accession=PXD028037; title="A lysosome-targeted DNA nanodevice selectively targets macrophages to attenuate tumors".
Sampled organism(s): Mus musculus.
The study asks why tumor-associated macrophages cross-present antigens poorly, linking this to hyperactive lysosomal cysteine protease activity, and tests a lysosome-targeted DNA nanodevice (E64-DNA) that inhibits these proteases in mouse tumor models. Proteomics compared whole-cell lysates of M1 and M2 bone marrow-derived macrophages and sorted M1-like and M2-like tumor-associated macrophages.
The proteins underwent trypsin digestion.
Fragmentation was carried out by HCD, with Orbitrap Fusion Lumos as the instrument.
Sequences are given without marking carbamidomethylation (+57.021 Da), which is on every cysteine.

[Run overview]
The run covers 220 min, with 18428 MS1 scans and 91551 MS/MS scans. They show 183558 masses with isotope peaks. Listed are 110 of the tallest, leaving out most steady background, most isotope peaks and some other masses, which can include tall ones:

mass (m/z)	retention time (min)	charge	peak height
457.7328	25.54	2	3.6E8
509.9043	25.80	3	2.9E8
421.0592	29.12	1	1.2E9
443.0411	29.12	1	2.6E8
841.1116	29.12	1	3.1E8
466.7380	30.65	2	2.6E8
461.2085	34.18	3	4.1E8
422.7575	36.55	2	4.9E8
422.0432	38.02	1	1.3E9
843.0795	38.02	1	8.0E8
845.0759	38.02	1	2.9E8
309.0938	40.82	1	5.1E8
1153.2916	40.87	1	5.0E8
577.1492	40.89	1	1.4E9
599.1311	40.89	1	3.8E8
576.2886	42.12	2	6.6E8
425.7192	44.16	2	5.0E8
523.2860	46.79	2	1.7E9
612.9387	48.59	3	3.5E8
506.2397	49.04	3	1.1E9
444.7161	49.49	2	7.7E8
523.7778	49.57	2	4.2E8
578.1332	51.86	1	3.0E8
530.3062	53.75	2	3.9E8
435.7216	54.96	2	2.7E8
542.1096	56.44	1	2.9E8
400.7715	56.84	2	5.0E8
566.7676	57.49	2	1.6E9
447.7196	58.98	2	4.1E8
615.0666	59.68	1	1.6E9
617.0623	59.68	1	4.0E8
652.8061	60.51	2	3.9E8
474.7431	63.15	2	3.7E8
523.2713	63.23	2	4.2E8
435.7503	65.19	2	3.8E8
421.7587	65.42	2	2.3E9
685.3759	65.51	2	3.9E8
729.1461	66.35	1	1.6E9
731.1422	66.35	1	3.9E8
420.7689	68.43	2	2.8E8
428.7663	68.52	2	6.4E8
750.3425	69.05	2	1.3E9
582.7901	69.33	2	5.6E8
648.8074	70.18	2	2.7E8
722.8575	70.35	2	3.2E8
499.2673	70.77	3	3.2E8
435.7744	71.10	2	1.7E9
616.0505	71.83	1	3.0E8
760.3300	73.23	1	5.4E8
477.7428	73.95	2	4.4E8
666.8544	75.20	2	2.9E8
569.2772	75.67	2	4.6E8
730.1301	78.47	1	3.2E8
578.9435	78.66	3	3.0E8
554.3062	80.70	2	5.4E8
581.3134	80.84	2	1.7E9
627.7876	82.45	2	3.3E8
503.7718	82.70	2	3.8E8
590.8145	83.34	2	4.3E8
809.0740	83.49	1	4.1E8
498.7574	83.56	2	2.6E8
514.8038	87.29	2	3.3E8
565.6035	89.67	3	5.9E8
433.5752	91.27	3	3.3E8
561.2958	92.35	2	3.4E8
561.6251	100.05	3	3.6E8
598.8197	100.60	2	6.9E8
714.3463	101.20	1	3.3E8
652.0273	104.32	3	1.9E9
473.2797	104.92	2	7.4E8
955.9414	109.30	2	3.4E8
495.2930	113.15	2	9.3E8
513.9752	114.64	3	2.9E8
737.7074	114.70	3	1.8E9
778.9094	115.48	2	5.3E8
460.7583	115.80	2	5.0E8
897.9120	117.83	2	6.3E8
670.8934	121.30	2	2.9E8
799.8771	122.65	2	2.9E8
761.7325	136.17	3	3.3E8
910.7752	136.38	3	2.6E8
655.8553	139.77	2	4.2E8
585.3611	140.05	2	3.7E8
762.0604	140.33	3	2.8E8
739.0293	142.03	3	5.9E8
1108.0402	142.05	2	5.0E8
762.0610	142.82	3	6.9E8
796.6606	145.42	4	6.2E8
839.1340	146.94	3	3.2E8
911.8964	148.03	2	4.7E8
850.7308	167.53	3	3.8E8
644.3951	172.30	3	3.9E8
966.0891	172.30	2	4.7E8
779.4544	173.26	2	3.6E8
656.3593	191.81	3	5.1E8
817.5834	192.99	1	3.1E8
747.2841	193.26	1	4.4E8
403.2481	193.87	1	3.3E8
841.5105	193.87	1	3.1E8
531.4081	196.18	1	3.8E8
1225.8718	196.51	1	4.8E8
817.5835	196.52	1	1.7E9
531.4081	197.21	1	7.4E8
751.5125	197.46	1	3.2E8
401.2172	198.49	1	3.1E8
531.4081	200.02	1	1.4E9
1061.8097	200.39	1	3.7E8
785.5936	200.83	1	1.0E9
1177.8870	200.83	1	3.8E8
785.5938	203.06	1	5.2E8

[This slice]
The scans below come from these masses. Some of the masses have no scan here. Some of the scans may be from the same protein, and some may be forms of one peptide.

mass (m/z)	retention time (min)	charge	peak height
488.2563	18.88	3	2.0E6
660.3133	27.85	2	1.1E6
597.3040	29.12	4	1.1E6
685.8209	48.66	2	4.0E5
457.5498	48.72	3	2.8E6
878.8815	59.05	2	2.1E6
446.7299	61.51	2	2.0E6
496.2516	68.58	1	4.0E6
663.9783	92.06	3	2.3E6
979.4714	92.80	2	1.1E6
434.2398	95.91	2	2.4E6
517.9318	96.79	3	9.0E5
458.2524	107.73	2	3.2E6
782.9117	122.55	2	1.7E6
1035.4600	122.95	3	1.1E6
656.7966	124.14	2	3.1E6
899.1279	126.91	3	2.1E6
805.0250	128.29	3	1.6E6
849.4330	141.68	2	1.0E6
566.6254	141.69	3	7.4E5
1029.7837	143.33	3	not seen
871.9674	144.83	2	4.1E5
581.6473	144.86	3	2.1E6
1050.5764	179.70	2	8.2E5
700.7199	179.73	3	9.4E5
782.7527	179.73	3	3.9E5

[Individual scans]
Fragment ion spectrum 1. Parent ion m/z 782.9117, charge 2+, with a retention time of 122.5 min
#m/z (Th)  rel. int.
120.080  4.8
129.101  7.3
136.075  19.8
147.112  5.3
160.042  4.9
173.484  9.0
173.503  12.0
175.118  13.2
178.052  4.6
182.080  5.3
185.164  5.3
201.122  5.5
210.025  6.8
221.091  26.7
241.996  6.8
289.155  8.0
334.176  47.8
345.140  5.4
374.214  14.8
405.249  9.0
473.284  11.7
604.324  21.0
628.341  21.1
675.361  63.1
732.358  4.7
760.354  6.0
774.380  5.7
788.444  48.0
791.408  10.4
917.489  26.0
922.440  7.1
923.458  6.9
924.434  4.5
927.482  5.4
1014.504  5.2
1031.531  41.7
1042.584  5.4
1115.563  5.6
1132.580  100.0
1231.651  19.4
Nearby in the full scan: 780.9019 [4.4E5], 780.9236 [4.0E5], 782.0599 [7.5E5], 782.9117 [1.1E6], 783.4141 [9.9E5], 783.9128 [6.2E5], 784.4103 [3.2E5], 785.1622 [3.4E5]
Identified fragments:
175.118	y1+ +R
374.214	y3+ +QA
473.284	y4+ +V
604.324	y5+ +M
675.361	y6+ +A
788.444	y7+ +I
917.489	y8+ +E
1031.531	y9+ +N
1132.580	y10+ +T
1231.651	y11+ +V
221.091	b2+ +YG
334.176	b3+ +L
1014.504	y9-NH3+
760.354	b7-NH3+
201.122	internal-VT
345.140	internal-TNE
136.075	Imm-Y
Call: YGLVTNEIAMVQAR
How sure: secure, 99%
From: Interferon-induced helicase C domain-containing protein 1 (Ifih1, Q8R5F7)

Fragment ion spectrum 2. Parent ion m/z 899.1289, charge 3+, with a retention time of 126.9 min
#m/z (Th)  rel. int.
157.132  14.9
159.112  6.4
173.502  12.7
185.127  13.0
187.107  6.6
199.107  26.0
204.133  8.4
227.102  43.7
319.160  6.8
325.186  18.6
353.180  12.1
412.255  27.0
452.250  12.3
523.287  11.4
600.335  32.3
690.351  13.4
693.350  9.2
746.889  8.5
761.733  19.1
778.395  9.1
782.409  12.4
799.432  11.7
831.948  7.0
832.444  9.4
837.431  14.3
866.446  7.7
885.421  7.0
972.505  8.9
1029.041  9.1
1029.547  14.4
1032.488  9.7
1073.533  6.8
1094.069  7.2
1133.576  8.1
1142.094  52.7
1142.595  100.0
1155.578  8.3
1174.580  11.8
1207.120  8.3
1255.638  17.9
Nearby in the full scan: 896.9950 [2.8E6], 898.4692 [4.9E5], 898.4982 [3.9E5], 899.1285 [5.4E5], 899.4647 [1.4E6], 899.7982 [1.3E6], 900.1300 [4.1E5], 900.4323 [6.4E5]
Identified fragments:
204.133	y2+ +GK
319.160	y3+ +D
600.335	y6+ +PAL
799.432	y8+ +AQ
972.505	y17++
1029.041	y18++ +L
1142.094	y20++ +PE
187.107	b2+ +VS
782.409	y8-NH3+
1133.576	y20-NH3++
159.112	a2+
1029.547	y18++ 13C
1142.595	y20++ 13C
Call: VSPEPELQLRPYQMEVAQPALDGK
How sure: probable, 90%
From: Interferon-induced helicase C domain-containing protein 1 (Ifih1, Q8R5F7)

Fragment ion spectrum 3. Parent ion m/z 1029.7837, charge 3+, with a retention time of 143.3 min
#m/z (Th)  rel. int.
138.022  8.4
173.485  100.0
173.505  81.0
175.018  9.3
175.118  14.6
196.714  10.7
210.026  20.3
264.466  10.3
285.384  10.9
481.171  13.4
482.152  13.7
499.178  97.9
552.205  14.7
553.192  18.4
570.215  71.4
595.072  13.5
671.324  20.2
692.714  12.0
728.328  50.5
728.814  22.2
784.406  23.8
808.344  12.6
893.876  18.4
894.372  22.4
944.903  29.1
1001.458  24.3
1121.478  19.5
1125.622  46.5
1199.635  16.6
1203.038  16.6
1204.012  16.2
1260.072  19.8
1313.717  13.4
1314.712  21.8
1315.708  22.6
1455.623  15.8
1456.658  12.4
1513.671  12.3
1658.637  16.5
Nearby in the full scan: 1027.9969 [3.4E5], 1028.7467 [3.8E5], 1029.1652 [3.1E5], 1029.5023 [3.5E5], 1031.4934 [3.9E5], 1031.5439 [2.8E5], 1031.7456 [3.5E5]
Identified fragments:
175.118	y1+ +R
671.324	y6+
784.406	y7+ +L
728.328	y13++
808.344	y14++ +C
893.876	y17++ +GGG
1203.038	y22++
499.178	b5+
570.215	b6+ +A
481.171	b5-H2O+
482.152	b5-NH3+
552.205	b6-H2O+
553.192	b6-NH3+
894.372	y17++ 13C
Call: (pyro)-QTGNDALFQELTGGGCPEDNTDLANSSHR
How sure: probable, 90%
From: Interferon-induced helicase C domain-containing protein 1 (Ifih1, Q8R5F7)

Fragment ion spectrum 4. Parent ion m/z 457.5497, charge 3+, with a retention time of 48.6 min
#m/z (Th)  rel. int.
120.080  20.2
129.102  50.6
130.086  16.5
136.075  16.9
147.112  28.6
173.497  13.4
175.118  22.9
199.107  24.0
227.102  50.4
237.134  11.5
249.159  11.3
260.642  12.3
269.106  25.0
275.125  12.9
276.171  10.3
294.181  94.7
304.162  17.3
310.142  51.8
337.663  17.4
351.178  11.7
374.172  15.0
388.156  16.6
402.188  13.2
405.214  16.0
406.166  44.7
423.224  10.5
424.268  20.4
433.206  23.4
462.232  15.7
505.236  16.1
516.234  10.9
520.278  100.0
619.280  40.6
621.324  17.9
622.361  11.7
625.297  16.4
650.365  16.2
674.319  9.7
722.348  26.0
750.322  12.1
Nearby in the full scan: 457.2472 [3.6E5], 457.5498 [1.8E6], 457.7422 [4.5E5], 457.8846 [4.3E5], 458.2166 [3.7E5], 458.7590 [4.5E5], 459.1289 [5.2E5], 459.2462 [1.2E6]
Identified fragments:
147.112	y1+ +K
294.181	y2+ +F
423.224	y3+ +E
520.278	y4+ +P
260.642	y4++
621.324	y5+ +T
269.106	b2+ +MH
406.166	b3+ +H
505.236	b4+ +V
619.280	b5+ +N
310.142	b5++
750.322	b6+ +M
129.102	y1-H2O+
130.086	y1-NH3+
276.171	y2-H2O+
405.214	y3-H2O+
388.156	b3-H2O+
199.107	internal-TP
227.102	internal-PE
237.134	internal-HV
275.125	internal-HH
351.178	internal-HVN
374.172	internal-PEF
120.080	Imm-F
Call: MHHVNMTPEFK
How sure: secure, 99%
From: Interferon-induced helicase C domain-containing protein 1 (Ifih1, Q8R5F7)

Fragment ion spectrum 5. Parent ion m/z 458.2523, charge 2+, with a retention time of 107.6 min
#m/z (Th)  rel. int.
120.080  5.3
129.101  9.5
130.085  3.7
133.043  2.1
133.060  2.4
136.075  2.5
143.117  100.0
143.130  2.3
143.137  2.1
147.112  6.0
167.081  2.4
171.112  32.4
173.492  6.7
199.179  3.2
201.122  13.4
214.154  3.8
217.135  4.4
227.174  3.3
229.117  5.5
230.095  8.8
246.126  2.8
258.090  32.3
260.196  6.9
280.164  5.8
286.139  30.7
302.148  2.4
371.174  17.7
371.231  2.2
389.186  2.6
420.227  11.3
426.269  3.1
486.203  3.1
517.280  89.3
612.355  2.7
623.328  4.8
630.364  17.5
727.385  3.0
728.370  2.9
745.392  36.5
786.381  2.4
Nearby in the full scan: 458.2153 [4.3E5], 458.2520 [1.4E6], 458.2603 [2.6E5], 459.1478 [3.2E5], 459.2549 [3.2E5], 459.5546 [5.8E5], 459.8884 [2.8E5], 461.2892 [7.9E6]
Identified fragments:
147.112	y1+ +K
260.196	y2+ +L
420.227	y3+ +C
517.280	y4+ +P
630.364	y5+ +L
745.392	y6+ +D
171.112	b2+ +GL
286.139	b3+ +D
129.101	y1-H2O+
130.085	y1-NH3+
727.385	y6-H2O+
728.370	y6-NH3+
143.117	a2+
201.122	internal-LD-CO
229.117	internal-LD
230.095	internal-PC-CO
258.090	internal-PC
371.174	internal-LPC
486.203	internal-DLPC
133.043	Imm-C(cam)
Call: GLDLPCLK
How sure: secure, 99%
From: Interferon-induced helicase C domain-containing protein 1 (Ifih1, Q8R5F7)

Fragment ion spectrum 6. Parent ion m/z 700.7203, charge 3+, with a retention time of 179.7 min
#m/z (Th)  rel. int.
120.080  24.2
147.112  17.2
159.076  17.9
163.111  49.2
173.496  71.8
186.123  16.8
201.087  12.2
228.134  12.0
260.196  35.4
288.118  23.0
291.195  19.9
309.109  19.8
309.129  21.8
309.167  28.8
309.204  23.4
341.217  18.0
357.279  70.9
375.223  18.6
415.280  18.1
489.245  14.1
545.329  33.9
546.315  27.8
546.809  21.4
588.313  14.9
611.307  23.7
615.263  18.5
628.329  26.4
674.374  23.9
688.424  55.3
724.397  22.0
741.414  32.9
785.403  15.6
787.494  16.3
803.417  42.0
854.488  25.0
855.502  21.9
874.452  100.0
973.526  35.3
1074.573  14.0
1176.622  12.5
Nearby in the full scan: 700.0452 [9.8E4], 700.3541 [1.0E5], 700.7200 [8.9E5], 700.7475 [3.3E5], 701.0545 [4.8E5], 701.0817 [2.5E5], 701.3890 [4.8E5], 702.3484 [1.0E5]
Identified fragments:
147.112	y1+ +K
260.196	y2+ +I
375.223	y3+ +D
545.329	y5+ +GL
674.374	y6+ +E
803.417	y7+ +E
874.452	y8+ +A
973.526	y9+ +V
1074.573	y10+ +T
588.313	y11++ +T
159.076	b2+ +TG
288.118	b3+ +E
628.329	b6+ +INL
741.414	b7+ +L
854.488	b8+ +I
785.403	y7-H2O+
611.307	b6-NH3+
724.397	b7-NH3+
201.087	internal-AE
228.134	internal-IN
341.217	internal-INL
Call: TGEINLLIATTVAEEGLDIK
How sure: secure, 99%
From: Interferon-induced helicase C domain-containing protein 1 (Ifih1, Q8R5F7)

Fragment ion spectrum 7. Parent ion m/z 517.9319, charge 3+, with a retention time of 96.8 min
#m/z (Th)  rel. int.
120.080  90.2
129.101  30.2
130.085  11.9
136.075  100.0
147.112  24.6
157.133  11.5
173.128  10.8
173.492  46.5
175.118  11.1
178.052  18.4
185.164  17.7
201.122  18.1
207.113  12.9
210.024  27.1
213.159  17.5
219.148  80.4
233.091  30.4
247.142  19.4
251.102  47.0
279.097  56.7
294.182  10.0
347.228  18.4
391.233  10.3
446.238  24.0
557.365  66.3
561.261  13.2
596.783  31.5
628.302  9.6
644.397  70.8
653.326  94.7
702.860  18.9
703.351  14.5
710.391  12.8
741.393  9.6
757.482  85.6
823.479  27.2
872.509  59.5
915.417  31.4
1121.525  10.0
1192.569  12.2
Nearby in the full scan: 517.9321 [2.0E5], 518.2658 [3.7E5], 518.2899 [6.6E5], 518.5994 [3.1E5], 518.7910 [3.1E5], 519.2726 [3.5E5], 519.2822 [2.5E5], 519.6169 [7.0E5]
Identified fragments:
147.112	y1+ +K
294.182	y2+ +F
391.233	y3+ +P
446.238	y7++
1121.525	y9+ +DD
561.261	y9++
1192.569	y10+ +A
596.783	y10++
653.326	y11++ +I
702.860	y12++ +V
247.142	b2+ +FV
703.351	b12++
129.101	y1-H2O+
130.085	y1-NH3+
219.148	a2+
120.080	Imm-F
Call: FVIADDTRENPFK
How sure: secure, 99%
From: Interferon-induced helicase C domain-containing protein 1 (Ifih1, Q8R5F7)

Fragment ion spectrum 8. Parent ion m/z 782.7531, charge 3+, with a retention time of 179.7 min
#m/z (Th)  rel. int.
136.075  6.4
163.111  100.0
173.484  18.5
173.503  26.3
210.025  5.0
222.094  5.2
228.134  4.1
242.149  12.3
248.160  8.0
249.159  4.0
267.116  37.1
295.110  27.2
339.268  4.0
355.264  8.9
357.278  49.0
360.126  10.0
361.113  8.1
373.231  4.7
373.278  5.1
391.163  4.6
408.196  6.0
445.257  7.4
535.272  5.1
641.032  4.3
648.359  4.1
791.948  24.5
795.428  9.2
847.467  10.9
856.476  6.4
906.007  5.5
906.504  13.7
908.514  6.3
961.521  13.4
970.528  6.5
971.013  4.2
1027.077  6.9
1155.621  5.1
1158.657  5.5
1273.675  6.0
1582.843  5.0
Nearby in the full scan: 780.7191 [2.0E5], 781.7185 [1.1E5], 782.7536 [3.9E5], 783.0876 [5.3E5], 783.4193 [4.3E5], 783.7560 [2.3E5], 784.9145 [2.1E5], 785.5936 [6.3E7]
Identified fragments:
248.160	y2+ +TK
535.272	y5+ +SAE
648.359	y6+ +L
795.428	y7+ +F
908.514	y8+ +I
1158.657	y10+ +HL
1273.675	y11+ +D
791.948	y14++ +PVL
856.476	y15++ +E
906.007	y16++ +V
295.110	b2+ +MY
408.196	b3+ +I
906.504	b15++
847.467	y15-H2O++
961.521	y17-NH3++
267.116	a2+
136.075	Imm-Y
Call: MYIQVEPVLDHLIFLSAETK
How sure: secure, 99%
From: Interferon-induced helicase C domain-containing protein 1 (Ifih1, Q8R5F7)

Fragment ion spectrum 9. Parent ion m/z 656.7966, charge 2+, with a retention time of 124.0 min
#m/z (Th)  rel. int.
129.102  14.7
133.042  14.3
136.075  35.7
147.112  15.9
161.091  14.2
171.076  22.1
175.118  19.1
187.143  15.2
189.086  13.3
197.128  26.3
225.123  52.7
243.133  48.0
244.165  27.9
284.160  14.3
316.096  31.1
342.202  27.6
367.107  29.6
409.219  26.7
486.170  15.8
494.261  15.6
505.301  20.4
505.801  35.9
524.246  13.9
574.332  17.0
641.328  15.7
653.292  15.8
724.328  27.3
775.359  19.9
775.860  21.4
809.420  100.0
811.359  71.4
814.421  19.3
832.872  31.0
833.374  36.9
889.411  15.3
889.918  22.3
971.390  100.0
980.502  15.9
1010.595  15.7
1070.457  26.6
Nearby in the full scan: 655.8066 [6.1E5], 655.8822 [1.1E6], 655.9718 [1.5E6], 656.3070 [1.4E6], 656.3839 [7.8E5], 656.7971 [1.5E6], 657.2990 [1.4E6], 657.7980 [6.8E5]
Identified fragments:
175.118	y1+ +R
409.219	y3+ +SF
524.246	y4+ +D
653.292	y5+ +E
724.328	y6+ +A
811.359	y7+ +S
971.390	y8+ +C
1070.457	y9+ +V
243.133	b2+ +(ac)-SI
342.202	b3+ +V
225.123	b2-H2O+
133.042	Imm-C(cam)
Call: (ac)-SIVCSAEDSFR
How sure: secure, 99%
From: Interferon-induced helicase C domain-containing protein 1 (Ifih1, Q8R5F7)

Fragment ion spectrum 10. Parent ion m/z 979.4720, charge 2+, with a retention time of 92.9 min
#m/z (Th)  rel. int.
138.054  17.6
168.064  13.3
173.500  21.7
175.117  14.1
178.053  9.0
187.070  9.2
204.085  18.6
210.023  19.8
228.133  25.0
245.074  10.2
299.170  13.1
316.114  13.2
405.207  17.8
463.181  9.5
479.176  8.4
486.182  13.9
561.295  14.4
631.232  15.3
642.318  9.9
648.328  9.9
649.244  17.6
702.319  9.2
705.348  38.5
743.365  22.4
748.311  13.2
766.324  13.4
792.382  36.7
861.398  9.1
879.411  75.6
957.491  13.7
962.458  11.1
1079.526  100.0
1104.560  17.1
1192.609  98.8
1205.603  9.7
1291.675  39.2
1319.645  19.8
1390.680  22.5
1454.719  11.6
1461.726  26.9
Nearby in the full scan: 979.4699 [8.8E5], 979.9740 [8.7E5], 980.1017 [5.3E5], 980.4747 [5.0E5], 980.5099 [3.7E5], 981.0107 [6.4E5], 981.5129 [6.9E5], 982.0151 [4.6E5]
Identified fragments:
175.117	y1+ +R
405.207	y3+ +TE
561.295	y5+ +GV
648.328	y6+ +S
705.348	y7+ +G
792.382	y8+ +S
1192.609	y12+
1291.675	y13+ +V
1454.719	y14+ +Y
187.070	b2+ +AD
316.114	b3+ +E
766.324	b7+
879.411	b8+ +L
1079.526	b10+ +VT
962.458	y10-H2O+
486.182	b5-H2O+
649.244	b6-H2O+
748.311	b7-H2O+
861.398	b8-H2O+
245.074	internal-DE
Call: ADESTYVLVTSSGSGVTER
How sure: secure, 99%
From: Interferon-induced helicase C domain-containing protein 1 (Ifih1, Q8R5F7)

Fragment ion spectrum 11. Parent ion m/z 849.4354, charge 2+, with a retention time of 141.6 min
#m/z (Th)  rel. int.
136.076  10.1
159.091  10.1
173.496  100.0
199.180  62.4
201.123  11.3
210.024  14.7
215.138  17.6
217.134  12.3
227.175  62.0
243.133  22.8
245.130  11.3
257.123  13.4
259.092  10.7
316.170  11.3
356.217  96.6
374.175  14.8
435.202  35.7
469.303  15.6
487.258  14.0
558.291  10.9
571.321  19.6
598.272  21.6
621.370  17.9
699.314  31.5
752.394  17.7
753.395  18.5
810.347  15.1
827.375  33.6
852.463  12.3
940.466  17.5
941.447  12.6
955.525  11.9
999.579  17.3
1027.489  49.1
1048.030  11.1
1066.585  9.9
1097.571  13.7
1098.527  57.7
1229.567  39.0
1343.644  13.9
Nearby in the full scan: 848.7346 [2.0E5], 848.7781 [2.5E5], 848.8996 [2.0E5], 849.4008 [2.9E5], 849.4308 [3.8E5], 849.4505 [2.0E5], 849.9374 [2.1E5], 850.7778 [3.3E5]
Identified fragments:
435.202	y3+ +CQK
598.272	y4+ +Y
699.314	y5+ +T
827.375	y6+ +Q
940.466	y7+ +I
1027.489	y8+ +S
1098.527	y9+ +A
1229.567	y10+ +M
227.175	b2+ +LL
356.217	b3+ +E
469.303	b4+ +I
810.347	y6-NH3+
199.180	a2+
201.123	internal-SI
215.138	internal-LE-CO
243.133	internal-LE
245.130	internal-IM
316.170	internal-IMA
374.175	internal-EIM
487.258	internal-LEIM
136.076	Imm-Y
Call: LLEIMASIQTYCQK
How sure: secure, 99%
From: Interferon-induced helicase C domain-containing protein 1 (Ifih1, Q8R5F7)

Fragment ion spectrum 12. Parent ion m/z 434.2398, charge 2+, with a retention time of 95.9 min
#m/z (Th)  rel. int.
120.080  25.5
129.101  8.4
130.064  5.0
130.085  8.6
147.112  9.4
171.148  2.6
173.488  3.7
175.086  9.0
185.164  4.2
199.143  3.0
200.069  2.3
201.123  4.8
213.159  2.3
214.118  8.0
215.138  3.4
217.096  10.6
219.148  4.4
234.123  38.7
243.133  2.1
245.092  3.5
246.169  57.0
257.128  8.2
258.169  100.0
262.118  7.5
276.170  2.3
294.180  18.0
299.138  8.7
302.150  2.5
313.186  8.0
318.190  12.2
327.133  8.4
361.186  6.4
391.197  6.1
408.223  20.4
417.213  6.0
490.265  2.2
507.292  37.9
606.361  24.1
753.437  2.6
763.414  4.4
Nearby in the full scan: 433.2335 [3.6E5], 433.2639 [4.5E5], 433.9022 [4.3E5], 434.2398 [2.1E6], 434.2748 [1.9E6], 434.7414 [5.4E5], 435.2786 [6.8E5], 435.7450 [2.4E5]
Identified fragments:
147.112	y1+ +K
294.180	y2+ +F
408.223	y3+ +N
507.292	y4+ +V
606.361	y5+ +V
262.118	b2+ +NF
361.186	b3+ +V
129.101	y1-H2O+
130.085	y1-NH3+
276.170	y2-H2O+
391.197	y3-NH3+
490.265	y4-NH3+
245.092	b2-NH3+
234.123	a2+
171.148	internal-VV-CO
199.143	internal-VV
214.118	internal-VN
313.186	internal-VVN
120.080	Imm-F
Call: NFVVNFK
How sure: secure, 99%
From: Interferon-induced helicase C domain-containing protein 1 (Ifih1, Q8R5F7)

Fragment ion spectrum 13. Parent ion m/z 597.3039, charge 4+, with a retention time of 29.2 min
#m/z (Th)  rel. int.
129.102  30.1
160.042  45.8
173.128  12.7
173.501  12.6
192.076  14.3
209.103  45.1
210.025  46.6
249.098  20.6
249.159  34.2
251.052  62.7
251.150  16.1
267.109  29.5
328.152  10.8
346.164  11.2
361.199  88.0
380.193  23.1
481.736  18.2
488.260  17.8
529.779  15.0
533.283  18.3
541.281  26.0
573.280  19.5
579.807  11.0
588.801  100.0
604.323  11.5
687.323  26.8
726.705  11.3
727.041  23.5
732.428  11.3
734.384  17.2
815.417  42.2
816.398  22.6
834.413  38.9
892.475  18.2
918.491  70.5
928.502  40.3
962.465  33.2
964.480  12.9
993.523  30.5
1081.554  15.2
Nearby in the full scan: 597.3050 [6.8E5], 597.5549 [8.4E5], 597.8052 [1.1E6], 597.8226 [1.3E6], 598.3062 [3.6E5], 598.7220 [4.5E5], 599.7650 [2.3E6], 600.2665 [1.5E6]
Identified fragments:
962.465	y8+
481.736	y8++
964.480	y18++
726.705	y20+++ +HL
209.103	b2+ +AH
346.164	b3+ +H
129.102	y1-H2O+
328.152	b3-H2O+
727.041	y20+++ 13C
Call: AHHLIGAGHSSEVKPMTQTEQK
How sure: uncertain, 60%
Runners-up: none of these (uncertain, 40%)
From: Interferon-induced helicase C domain-containing protein 1 (Ifih1, Q8R5F7), if the peptide is right

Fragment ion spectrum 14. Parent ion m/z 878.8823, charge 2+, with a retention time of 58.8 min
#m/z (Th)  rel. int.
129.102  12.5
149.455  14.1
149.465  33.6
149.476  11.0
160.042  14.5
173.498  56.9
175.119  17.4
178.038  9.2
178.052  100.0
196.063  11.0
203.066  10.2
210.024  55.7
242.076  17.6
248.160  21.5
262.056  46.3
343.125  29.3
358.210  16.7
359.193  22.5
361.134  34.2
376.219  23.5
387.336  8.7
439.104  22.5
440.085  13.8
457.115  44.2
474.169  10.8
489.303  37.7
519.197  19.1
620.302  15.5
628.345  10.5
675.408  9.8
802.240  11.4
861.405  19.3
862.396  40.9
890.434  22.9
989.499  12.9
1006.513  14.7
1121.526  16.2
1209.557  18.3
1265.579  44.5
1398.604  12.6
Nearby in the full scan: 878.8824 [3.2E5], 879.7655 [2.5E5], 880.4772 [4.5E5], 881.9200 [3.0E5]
Identified fragments:
248.160	y2+ +TK
376.219	y3+ +Q
489.303	y4+ +I
675.408	y6+ +SV
1006.513	y9+ +SDE
1121.526	y10+ +D
1265.579	y12+ +GS
203.066	b2+ +DS
361.134	b4+ +GT
129.102	y1-H2O+
358.210	y3-H2O+
359.193	y3-NH3+
242.076	b3-H2O+
343.125	b4-H2O+
474.169	b5-H2O+
Call: DSGTMGSDSDESVIQTK
How sure: secure, 99%
From: Interferon-induced helicase C domain-containing protein 1 (Ifih1, Q8R5F7)

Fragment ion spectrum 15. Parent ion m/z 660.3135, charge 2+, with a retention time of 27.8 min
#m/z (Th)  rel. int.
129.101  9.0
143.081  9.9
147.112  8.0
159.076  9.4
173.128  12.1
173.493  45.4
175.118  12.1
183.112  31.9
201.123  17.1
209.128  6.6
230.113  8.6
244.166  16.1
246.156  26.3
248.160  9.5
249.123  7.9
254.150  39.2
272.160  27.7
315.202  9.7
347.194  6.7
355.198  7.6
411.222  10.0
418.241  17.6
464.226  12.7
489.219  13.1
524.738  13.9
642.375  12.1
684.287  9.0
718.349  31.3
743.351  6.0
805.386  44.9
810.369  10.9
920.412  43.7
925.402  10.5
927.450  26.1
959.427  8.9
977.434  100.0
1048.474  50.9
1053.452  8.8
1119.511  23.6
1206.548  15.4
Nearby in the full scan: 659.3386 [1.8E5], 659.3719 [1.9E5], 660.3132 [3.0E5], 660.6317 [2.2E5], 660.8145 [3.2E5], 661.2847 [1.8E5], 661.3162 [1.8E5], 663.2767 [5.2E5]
Identified fragments:
175.118	y1+ +R
418.241	y4+ +SGV
718.349	y7+ +GNE
805.386	y8+ +S
920.412	y9+ +N(deam)
977.434	y10+ +G
489.219	y10++
1048.474	y11+ +A
524.738	y11++
1119.511	y12+ +A
1206.548	y13+ +S
201.123	b2+ +IS
272.160	b3+ +A
959.427	y10-H2O+
183.112	b2-H2O+
254.150	b3-H2O+
173.128	a2+
244.166	a3+
143.081	internal-AA
159.076	internal-SA
230.113	internal-SAA
Call: ISAAGN(deam)SGNESGVR
How sure: secure, 99%
From: Interferon-induced helicase C domain-containing protein 1 (Ifih1, Q8R5F7)

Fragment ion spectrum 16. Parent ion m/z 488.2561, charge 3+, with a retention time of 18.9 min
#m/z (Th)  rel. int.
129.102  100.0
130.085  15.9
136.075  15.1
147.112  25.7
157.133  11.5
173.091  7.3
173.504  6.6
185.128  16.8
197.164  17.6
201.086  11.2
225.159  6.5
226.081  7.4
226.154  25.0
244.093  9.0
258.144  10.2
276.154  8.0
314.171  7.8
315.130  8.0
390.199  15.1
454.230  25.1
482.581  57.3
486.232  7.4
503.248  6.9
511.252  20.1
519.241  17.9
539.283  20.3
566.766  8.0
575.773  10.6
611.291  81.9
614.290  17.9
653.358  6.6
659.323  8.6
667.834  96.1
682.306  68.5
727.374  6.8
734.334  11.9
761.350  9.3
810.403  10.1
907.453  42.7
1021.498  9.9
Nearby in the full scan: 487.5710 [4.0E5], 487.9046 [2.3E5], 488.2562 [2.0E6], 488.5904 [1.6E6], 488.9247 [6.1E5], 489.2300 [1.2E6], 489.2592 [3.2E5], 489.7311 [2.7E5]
Identified fragments:
147.112	y1+ +K
276.154	y2+ +E
390.199	y3+ +N
519.241	y4+ +E
682.306	y5+ +Y
810.403	y6+ +K
907.453	y7+ +P
454.230	y7++
1021.498	y8+ +N
511.252	y8++
575.773	y9++ +E
611.291	y10++ +A
667.834	y11++ +L
653.358	b6+
129.102	y1-H2O+
130.085	y1-NH3+
258.144	y2-H2O+
566.766	y9-H2O++
659.323	y11-NH3++
225.159	b2-NH3+
539.283	b5-NH3+
482.581	precursor-NH3+++
157.133	internal-LA-CO
173.091	internal-AE-CO
185.128	internal-LA
201.086	internal-AE
226.081	internal-EN-H2O
226.154	internal-PK
244.093	internal-EN
314.171	internal-LAE
315.130	internal-AEN
761.350	internal-PKYENE
136.075	Imm-Y
Call: KLAENPKYENEK
How sure: secure, 99%
From: Interferon-induced helicase C domain-containing protein 1 (Ifih1, Q8R5F7)

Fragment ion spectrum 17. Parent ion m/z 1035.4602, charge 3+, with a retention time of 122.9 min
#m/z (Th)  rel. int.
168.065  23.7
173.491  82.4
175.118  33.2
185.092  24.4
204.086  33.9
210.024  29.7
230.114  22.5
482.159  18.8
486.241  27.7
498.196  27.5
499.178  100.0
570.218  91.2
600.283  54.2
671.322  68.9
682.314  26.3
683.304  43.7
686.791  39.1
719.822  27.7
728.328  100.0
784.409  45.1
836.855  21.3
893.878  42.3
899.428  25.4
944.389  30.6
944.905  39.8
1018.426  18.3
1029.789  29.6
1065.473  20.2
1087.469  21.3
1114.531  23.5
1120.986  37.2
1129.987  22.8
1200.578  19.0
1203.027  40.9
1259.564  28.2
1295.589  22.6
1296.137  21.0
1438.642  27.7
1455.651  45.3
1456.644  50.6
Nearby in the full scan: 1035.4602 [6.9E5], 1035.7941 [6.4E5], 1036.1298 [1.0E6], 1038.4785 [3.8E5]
Against scan 3, the neutral mass is about 17.03 Da heavier. Shared peaks include that scan's y1+, y6+, y7+, y13++, y17++ and y22++.
Identified fragments:
175.118	y1+ +R
486.241	y4+ +SSH
600.283	y5+ +N
671.322	y6+ +A
784.409	y7+ +L
899.428	y8+ +D
1114.531	y10+ +NT
1455.651	y13+ +PED
728.328	y13++
836.855	y15++ +GC
893.878	y17++ +GG
944.389	y18++ +T
1065.473	y20++ +EL
1203.027	y22++ +FQ
1259.564	y23++ +L
230.114	b2+ +QT
1438.642	y13-NH3+
719.822	y13-NH3++
1120.986	y21-NH3++
498.196	b5-H2O+
499.178	b5-NH3+
570.218	b6-NH3+
682.314	b7-H2O+
683.304	b7-NH3+
1087.469	b10-NH3+
1456.644	b28-H2O++
1029.789	precursor-NH3+++
Call: QTGNDALFQELTGGGCPEDNTDLANSSHR
How sure: secure, 99%
From: Interferon-induced helicase C domain-containing protein 1 (Ifih1, Q8R5F7)

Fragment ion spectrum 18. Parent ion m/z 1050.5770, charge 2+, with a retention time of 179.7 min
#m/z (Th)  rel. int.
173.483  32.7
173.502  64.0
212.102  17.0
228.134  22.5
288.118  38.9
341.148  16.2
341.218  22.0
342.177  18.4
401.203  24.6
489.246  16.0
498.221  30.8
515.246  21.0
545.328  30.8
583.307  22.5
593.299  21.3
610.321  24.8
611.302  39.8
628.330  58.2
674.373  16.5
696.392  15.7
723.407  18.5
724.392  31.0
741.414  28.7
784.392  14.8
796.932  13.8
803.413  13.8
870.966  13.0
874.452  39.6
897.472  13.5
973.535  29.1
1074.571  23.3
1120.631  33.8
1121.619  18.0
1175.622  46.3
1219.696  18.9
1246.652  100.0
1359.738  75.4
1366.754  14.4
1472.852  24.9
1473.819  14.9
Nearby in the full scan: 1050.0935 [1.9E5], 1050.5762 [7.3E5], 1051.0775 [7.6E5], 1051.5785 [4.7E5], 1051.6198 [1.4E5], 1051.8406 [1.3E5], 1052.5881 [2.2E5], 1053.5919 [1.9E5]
The same neutral mass as scan 6, in a different charge state and at about the same time. Recurring here: that scan's b3+, b6+, b7+, y5+, y6+, y7+, y8+ and y10+.
Identified fragments:
545.328	y5+
674.373	y6+ +E
803.413	y7+ +E
874.452	y8+ +A
1074.571	y10+ +TV
1175.622	y11+ +T
1246.652	y12+ +A
1359.738	y13+ +I
288.118	b3+ +TGE
401.203	b4+ +I
515.246	b5+ +N
628.330	b6+ +L
741.414	b7+ +L
498.221	b5-NH3+
610.321	b6-H2O+
611.302	b6-NH3+
723.407	b7-H2O+
724.392	b7-NH3+
228.134	internal-IN
341.218	internal-INL
Call: TGEINLLIATTVAEEGLDIK
How sure: secure, 99%
From: Interferon-induced helicase C domain-containing protein 1 (Ifih1, Q8R5F7)

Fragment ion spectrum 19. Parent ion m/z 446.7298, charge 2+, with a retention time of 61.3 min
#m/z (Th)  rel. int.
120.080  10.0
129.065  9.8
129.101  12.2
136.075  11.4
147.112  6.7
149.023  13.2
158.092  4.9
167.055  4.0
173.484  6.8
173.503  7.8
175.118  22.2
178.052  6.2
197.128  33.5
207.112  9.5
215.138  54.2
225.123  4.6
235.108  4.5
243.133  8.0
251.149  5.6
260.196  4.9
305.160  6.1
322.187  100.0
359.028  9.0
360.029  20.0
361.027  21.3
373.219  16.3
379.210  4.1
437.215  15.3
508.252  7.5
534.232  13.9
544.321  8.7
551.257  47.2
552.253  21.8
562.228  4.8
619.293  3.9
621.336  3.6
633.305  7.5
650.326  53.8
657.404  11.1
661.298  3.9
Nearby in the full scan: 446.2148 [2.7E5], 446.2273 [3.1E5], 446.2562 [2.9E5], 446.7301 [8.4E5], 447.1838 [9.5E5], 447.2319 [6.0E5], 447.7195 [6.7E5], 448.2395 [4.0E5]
Identified fragments:
175.118	y1+ +R
322.187	y2+ +F
437.215	y3+ +D
551.257	y4+ +N
650.326	y5+ +V
243.133	b2+ +EI
158.092	y1-NH3+
305.160	y2-NH3+
534.232	y4-NH3+
633.305	y5-NH3+
225.123	b2-H2O+
215.138	a2+
120.080	Imm-F
Call: EIVNDFR
How sure: secure, 99%
From: Interferon-induced helicase C domain-containing protein 1 (Ifih1, Q8R5F7)

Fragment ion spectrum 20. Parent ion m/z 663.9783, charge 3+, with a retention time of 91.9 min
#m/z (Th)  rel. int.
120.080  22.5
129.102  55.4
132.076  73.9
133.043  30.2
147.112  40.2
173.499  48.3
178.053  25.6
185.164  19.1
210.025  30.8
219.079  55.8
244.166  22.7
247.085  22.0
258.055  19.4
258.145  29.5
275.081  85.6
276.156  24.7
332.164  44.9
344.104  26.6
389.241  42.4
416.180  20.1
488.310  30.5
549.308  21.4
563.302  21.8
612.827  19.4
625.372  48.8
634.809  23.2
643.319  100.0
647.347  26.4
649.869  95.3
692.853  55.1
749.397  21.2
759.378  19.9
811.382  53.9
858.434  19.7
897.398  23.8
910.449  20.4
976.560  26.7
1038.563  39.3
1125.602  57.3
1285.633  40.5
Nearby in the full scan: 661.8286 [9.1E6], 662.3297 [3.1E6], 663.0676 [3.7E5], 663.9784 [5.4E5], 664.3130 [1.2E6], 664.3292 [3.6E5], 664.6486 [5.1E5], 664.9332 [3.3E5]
Identified fragments:
147.112	y1+ +K
276.156	y2+ +E
389.241	y3+ +I
488.310	y4+ +V
625.372	y5+ +H
1038.563	y9+
1125.602	y10+ +S
563.302	y10++
1285.633	y11+ +C
643.319	y11++
692.853	y12++ +V
749.397	y13++ +L
858.434	y15++ +SM
275.081	b2+ +NC
129.102	y1-H2O+
258.145	y2-H2O+
634.809	y11-NH3++
258.055	b2-NH3+
344.104	b3-H2O+
247.085	a2+
219.079	internal-SM
332.164	internal-SML
133.043	Imm-C(cam)
Call: NCSMLVCSGENIHVIEK
How sure: secure, 99%
From: Interferon-induced helicase C domain-containing protein 1 (Ifih1, Q8R5F7)

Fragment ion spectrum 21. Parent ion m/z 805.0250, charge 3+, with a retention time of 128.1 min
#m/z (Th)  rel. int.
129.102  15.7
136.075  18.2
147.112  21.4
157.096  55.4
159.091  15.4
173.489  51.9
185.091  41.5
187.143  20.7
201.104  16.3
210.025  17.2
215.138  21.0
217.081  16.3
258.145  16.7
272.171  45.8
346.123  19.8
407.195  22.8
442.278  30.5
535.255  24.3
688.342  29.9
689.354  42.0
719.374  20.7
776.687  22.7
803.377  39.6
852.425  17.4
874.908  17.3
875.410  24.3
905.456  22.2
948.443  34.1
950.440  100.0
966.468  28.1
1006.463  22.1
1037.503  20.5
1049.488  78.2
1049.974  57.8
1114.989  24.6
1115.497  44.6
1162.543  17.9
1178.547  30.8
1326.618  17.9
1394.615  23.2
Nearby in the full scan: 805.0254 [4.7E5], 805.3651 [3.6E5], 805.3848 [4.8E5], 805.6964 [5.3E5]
Identified fragments:
147.112	y1+ +K
407.195	y3+ +ME
535.255	y4+ +Q
719.374	y6+ +AI
905.456	y7+ +W
1162.543	y9+ +EQ
874.908	y14++
948.443	y15++ +F
1114.989	y18++ +MSD
185.091	b2+ +SP
129.102	y1-H2O+
258.145	y2-H2O+
157.096	a2+
136.075	Imm-Y
159.091	Imm-W
875.410	y14++ 13C
1115.497	y18++ 13C
Call: SPMSDFGTQHYEQWAIQMEK
How sure: secure, 99%
From: Interferon-induced helicase C domain-containing protein 1 (Ifih1, Q8R5F7)
Probably co-isolated: LTSEEVFDMDGIPR, 2+, precursor 804.88. Ions: b2+ 215.138, y2+ 272.171, y4+ 442.278, y6+ 688.342, y8+ 950.440, y10+ 1178.547, y12+ 1394.615

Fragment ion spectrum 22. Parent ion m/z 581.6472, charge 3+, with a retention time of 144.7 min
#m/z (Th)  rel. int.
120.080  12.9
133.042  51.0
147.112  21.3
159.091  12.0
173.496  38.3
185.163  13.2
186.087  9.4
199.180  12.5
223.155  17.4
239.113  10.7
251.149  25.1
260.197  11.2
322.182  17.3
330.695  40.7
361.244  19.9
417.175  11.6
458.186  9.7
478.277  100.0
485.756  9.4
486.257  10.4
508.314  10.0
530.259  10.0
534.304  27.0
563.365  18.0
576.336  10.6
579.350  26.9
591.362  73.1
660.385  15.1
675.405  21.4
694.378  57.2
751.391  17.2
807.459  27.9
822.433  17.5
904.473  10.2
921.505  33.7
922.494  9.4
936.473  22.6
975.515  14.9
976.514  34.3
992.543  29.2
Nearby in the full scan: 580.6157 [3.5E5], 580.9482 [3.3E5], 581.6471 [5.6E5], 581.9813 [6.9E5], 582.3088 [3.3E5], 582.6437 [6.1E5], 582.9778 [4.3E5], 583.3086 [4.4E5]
Identified fragments:
147.112	y1+ +K
260.197	y2+ +I
361.244	y3+ +T
508.314	y4+ +F
579.350	y5+ +A
694.378	y6+ +D
807.459	y7+ +L
921.505	y8+ +N
992.543	y9+ +A
251.149	b2+ +HI
478.277	b4+ +LN
591.362	b5+ +I
751.391	b6+ +C
822.433	b7+ +A
936.473	b8+ +N
904.473	y8-NH3+
975.515	y9-NH3+
223.155	a2+
563.365	a5+
186.087	internal-AN
120.080	Imm-F
133.042	Imm-C(cam)
Call: HILNICANLDAFTIK
How sure: secure, 99%
From: Interferon-induced helicase C domain-containing protein 1 (Ifih1, Q8R5F7)

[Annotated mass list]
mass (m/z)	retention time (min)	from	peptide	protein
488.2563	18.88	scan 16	KLAENPKYENEK	Ifih1
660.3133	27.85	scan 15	ISAAGN(deam)SGNESGVR	Ifih1
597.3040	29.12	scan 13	AHHLIGAGHSSEVKPMTQTEQK (uncertain)	Ifih1, if the peptide is right
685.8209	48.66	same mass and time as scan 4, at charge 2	MHHVNMTPEFK	Ifih1
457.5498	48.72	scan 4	MHHVNMTPEFK	Ifih1
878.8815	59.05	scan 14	DSGTMGSDSDESVIQTK	Ifih1
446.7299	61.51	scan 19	EIVNDFR	Ifih1
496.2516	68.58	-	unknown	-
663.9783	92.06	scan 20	NCSMLVCSGENIHVIEK	Ifih1
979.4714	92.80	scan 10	ADESTYVLVTSSGSGVTER	Ifih1
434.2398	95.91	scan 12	NFVVNFK	Ifih1
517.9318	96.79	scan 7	FVIADDTRENPFK	Ifih1
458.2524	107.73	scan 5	GLDLPCLK	Ifih1
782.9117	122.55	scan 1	YGLVTNEIAMVQAR	Ifih1
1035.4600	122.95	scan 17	QTGNDALFQELTGGGCPEDNTDLANSSHR	Ifih1
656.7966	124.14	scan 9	(ac)-SIVCSAEDSFR	Ifih1
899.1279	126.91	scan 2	VSPEPELQLRPYQMEVAQPALDGK	Ifih1
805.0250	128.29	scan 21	SPMSDFGTQHYEQWAIQMEK	Ifih1
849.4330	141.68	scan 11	LLEIMASIQTYCQK	Ifih1
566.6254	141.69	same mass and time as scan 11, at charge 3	LLEIMASIQTYCQK	Ifih1
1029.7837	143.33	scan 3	(pyro)-QTGNDALFQELTGGGCPEDNTDLANSSHR	Ifih1
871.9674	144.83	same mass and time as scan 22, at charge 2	HILNICANLDAFTIK	Ifih1
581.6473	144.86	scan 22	HILNICANLDAFTIK	Ifih1
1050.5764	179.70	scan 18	TGEINLLIATTVAEEGLDIK	Ifih1
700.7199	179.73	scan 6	TGEINLLIATTVAEEGLDIK	Ifih1
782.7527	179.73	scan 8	MYIQVEPVLDHLIFLSAETK	Ifih1

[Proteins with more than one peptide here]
- Scans 1, 2, 3, 4, 5, 6, 7, 8, 9, 10, 11, 12, 14, 15, 16, 17, 18, 19, 20, 21 and 22: 19 peptides of Interferon-induced helicase C domain-containing protein 1 (Ifih1, Q8R5F7). These scans cover residues 2-12, 24-43, 152-165, 187-215, 283-299, 301-324, 506-520, 540-552, 555-588, 689-700, 780-799, 807-820, 825-850, 909-936, 976-983 and 986-992 of its 1025 residues. Scan 13 may belong here too.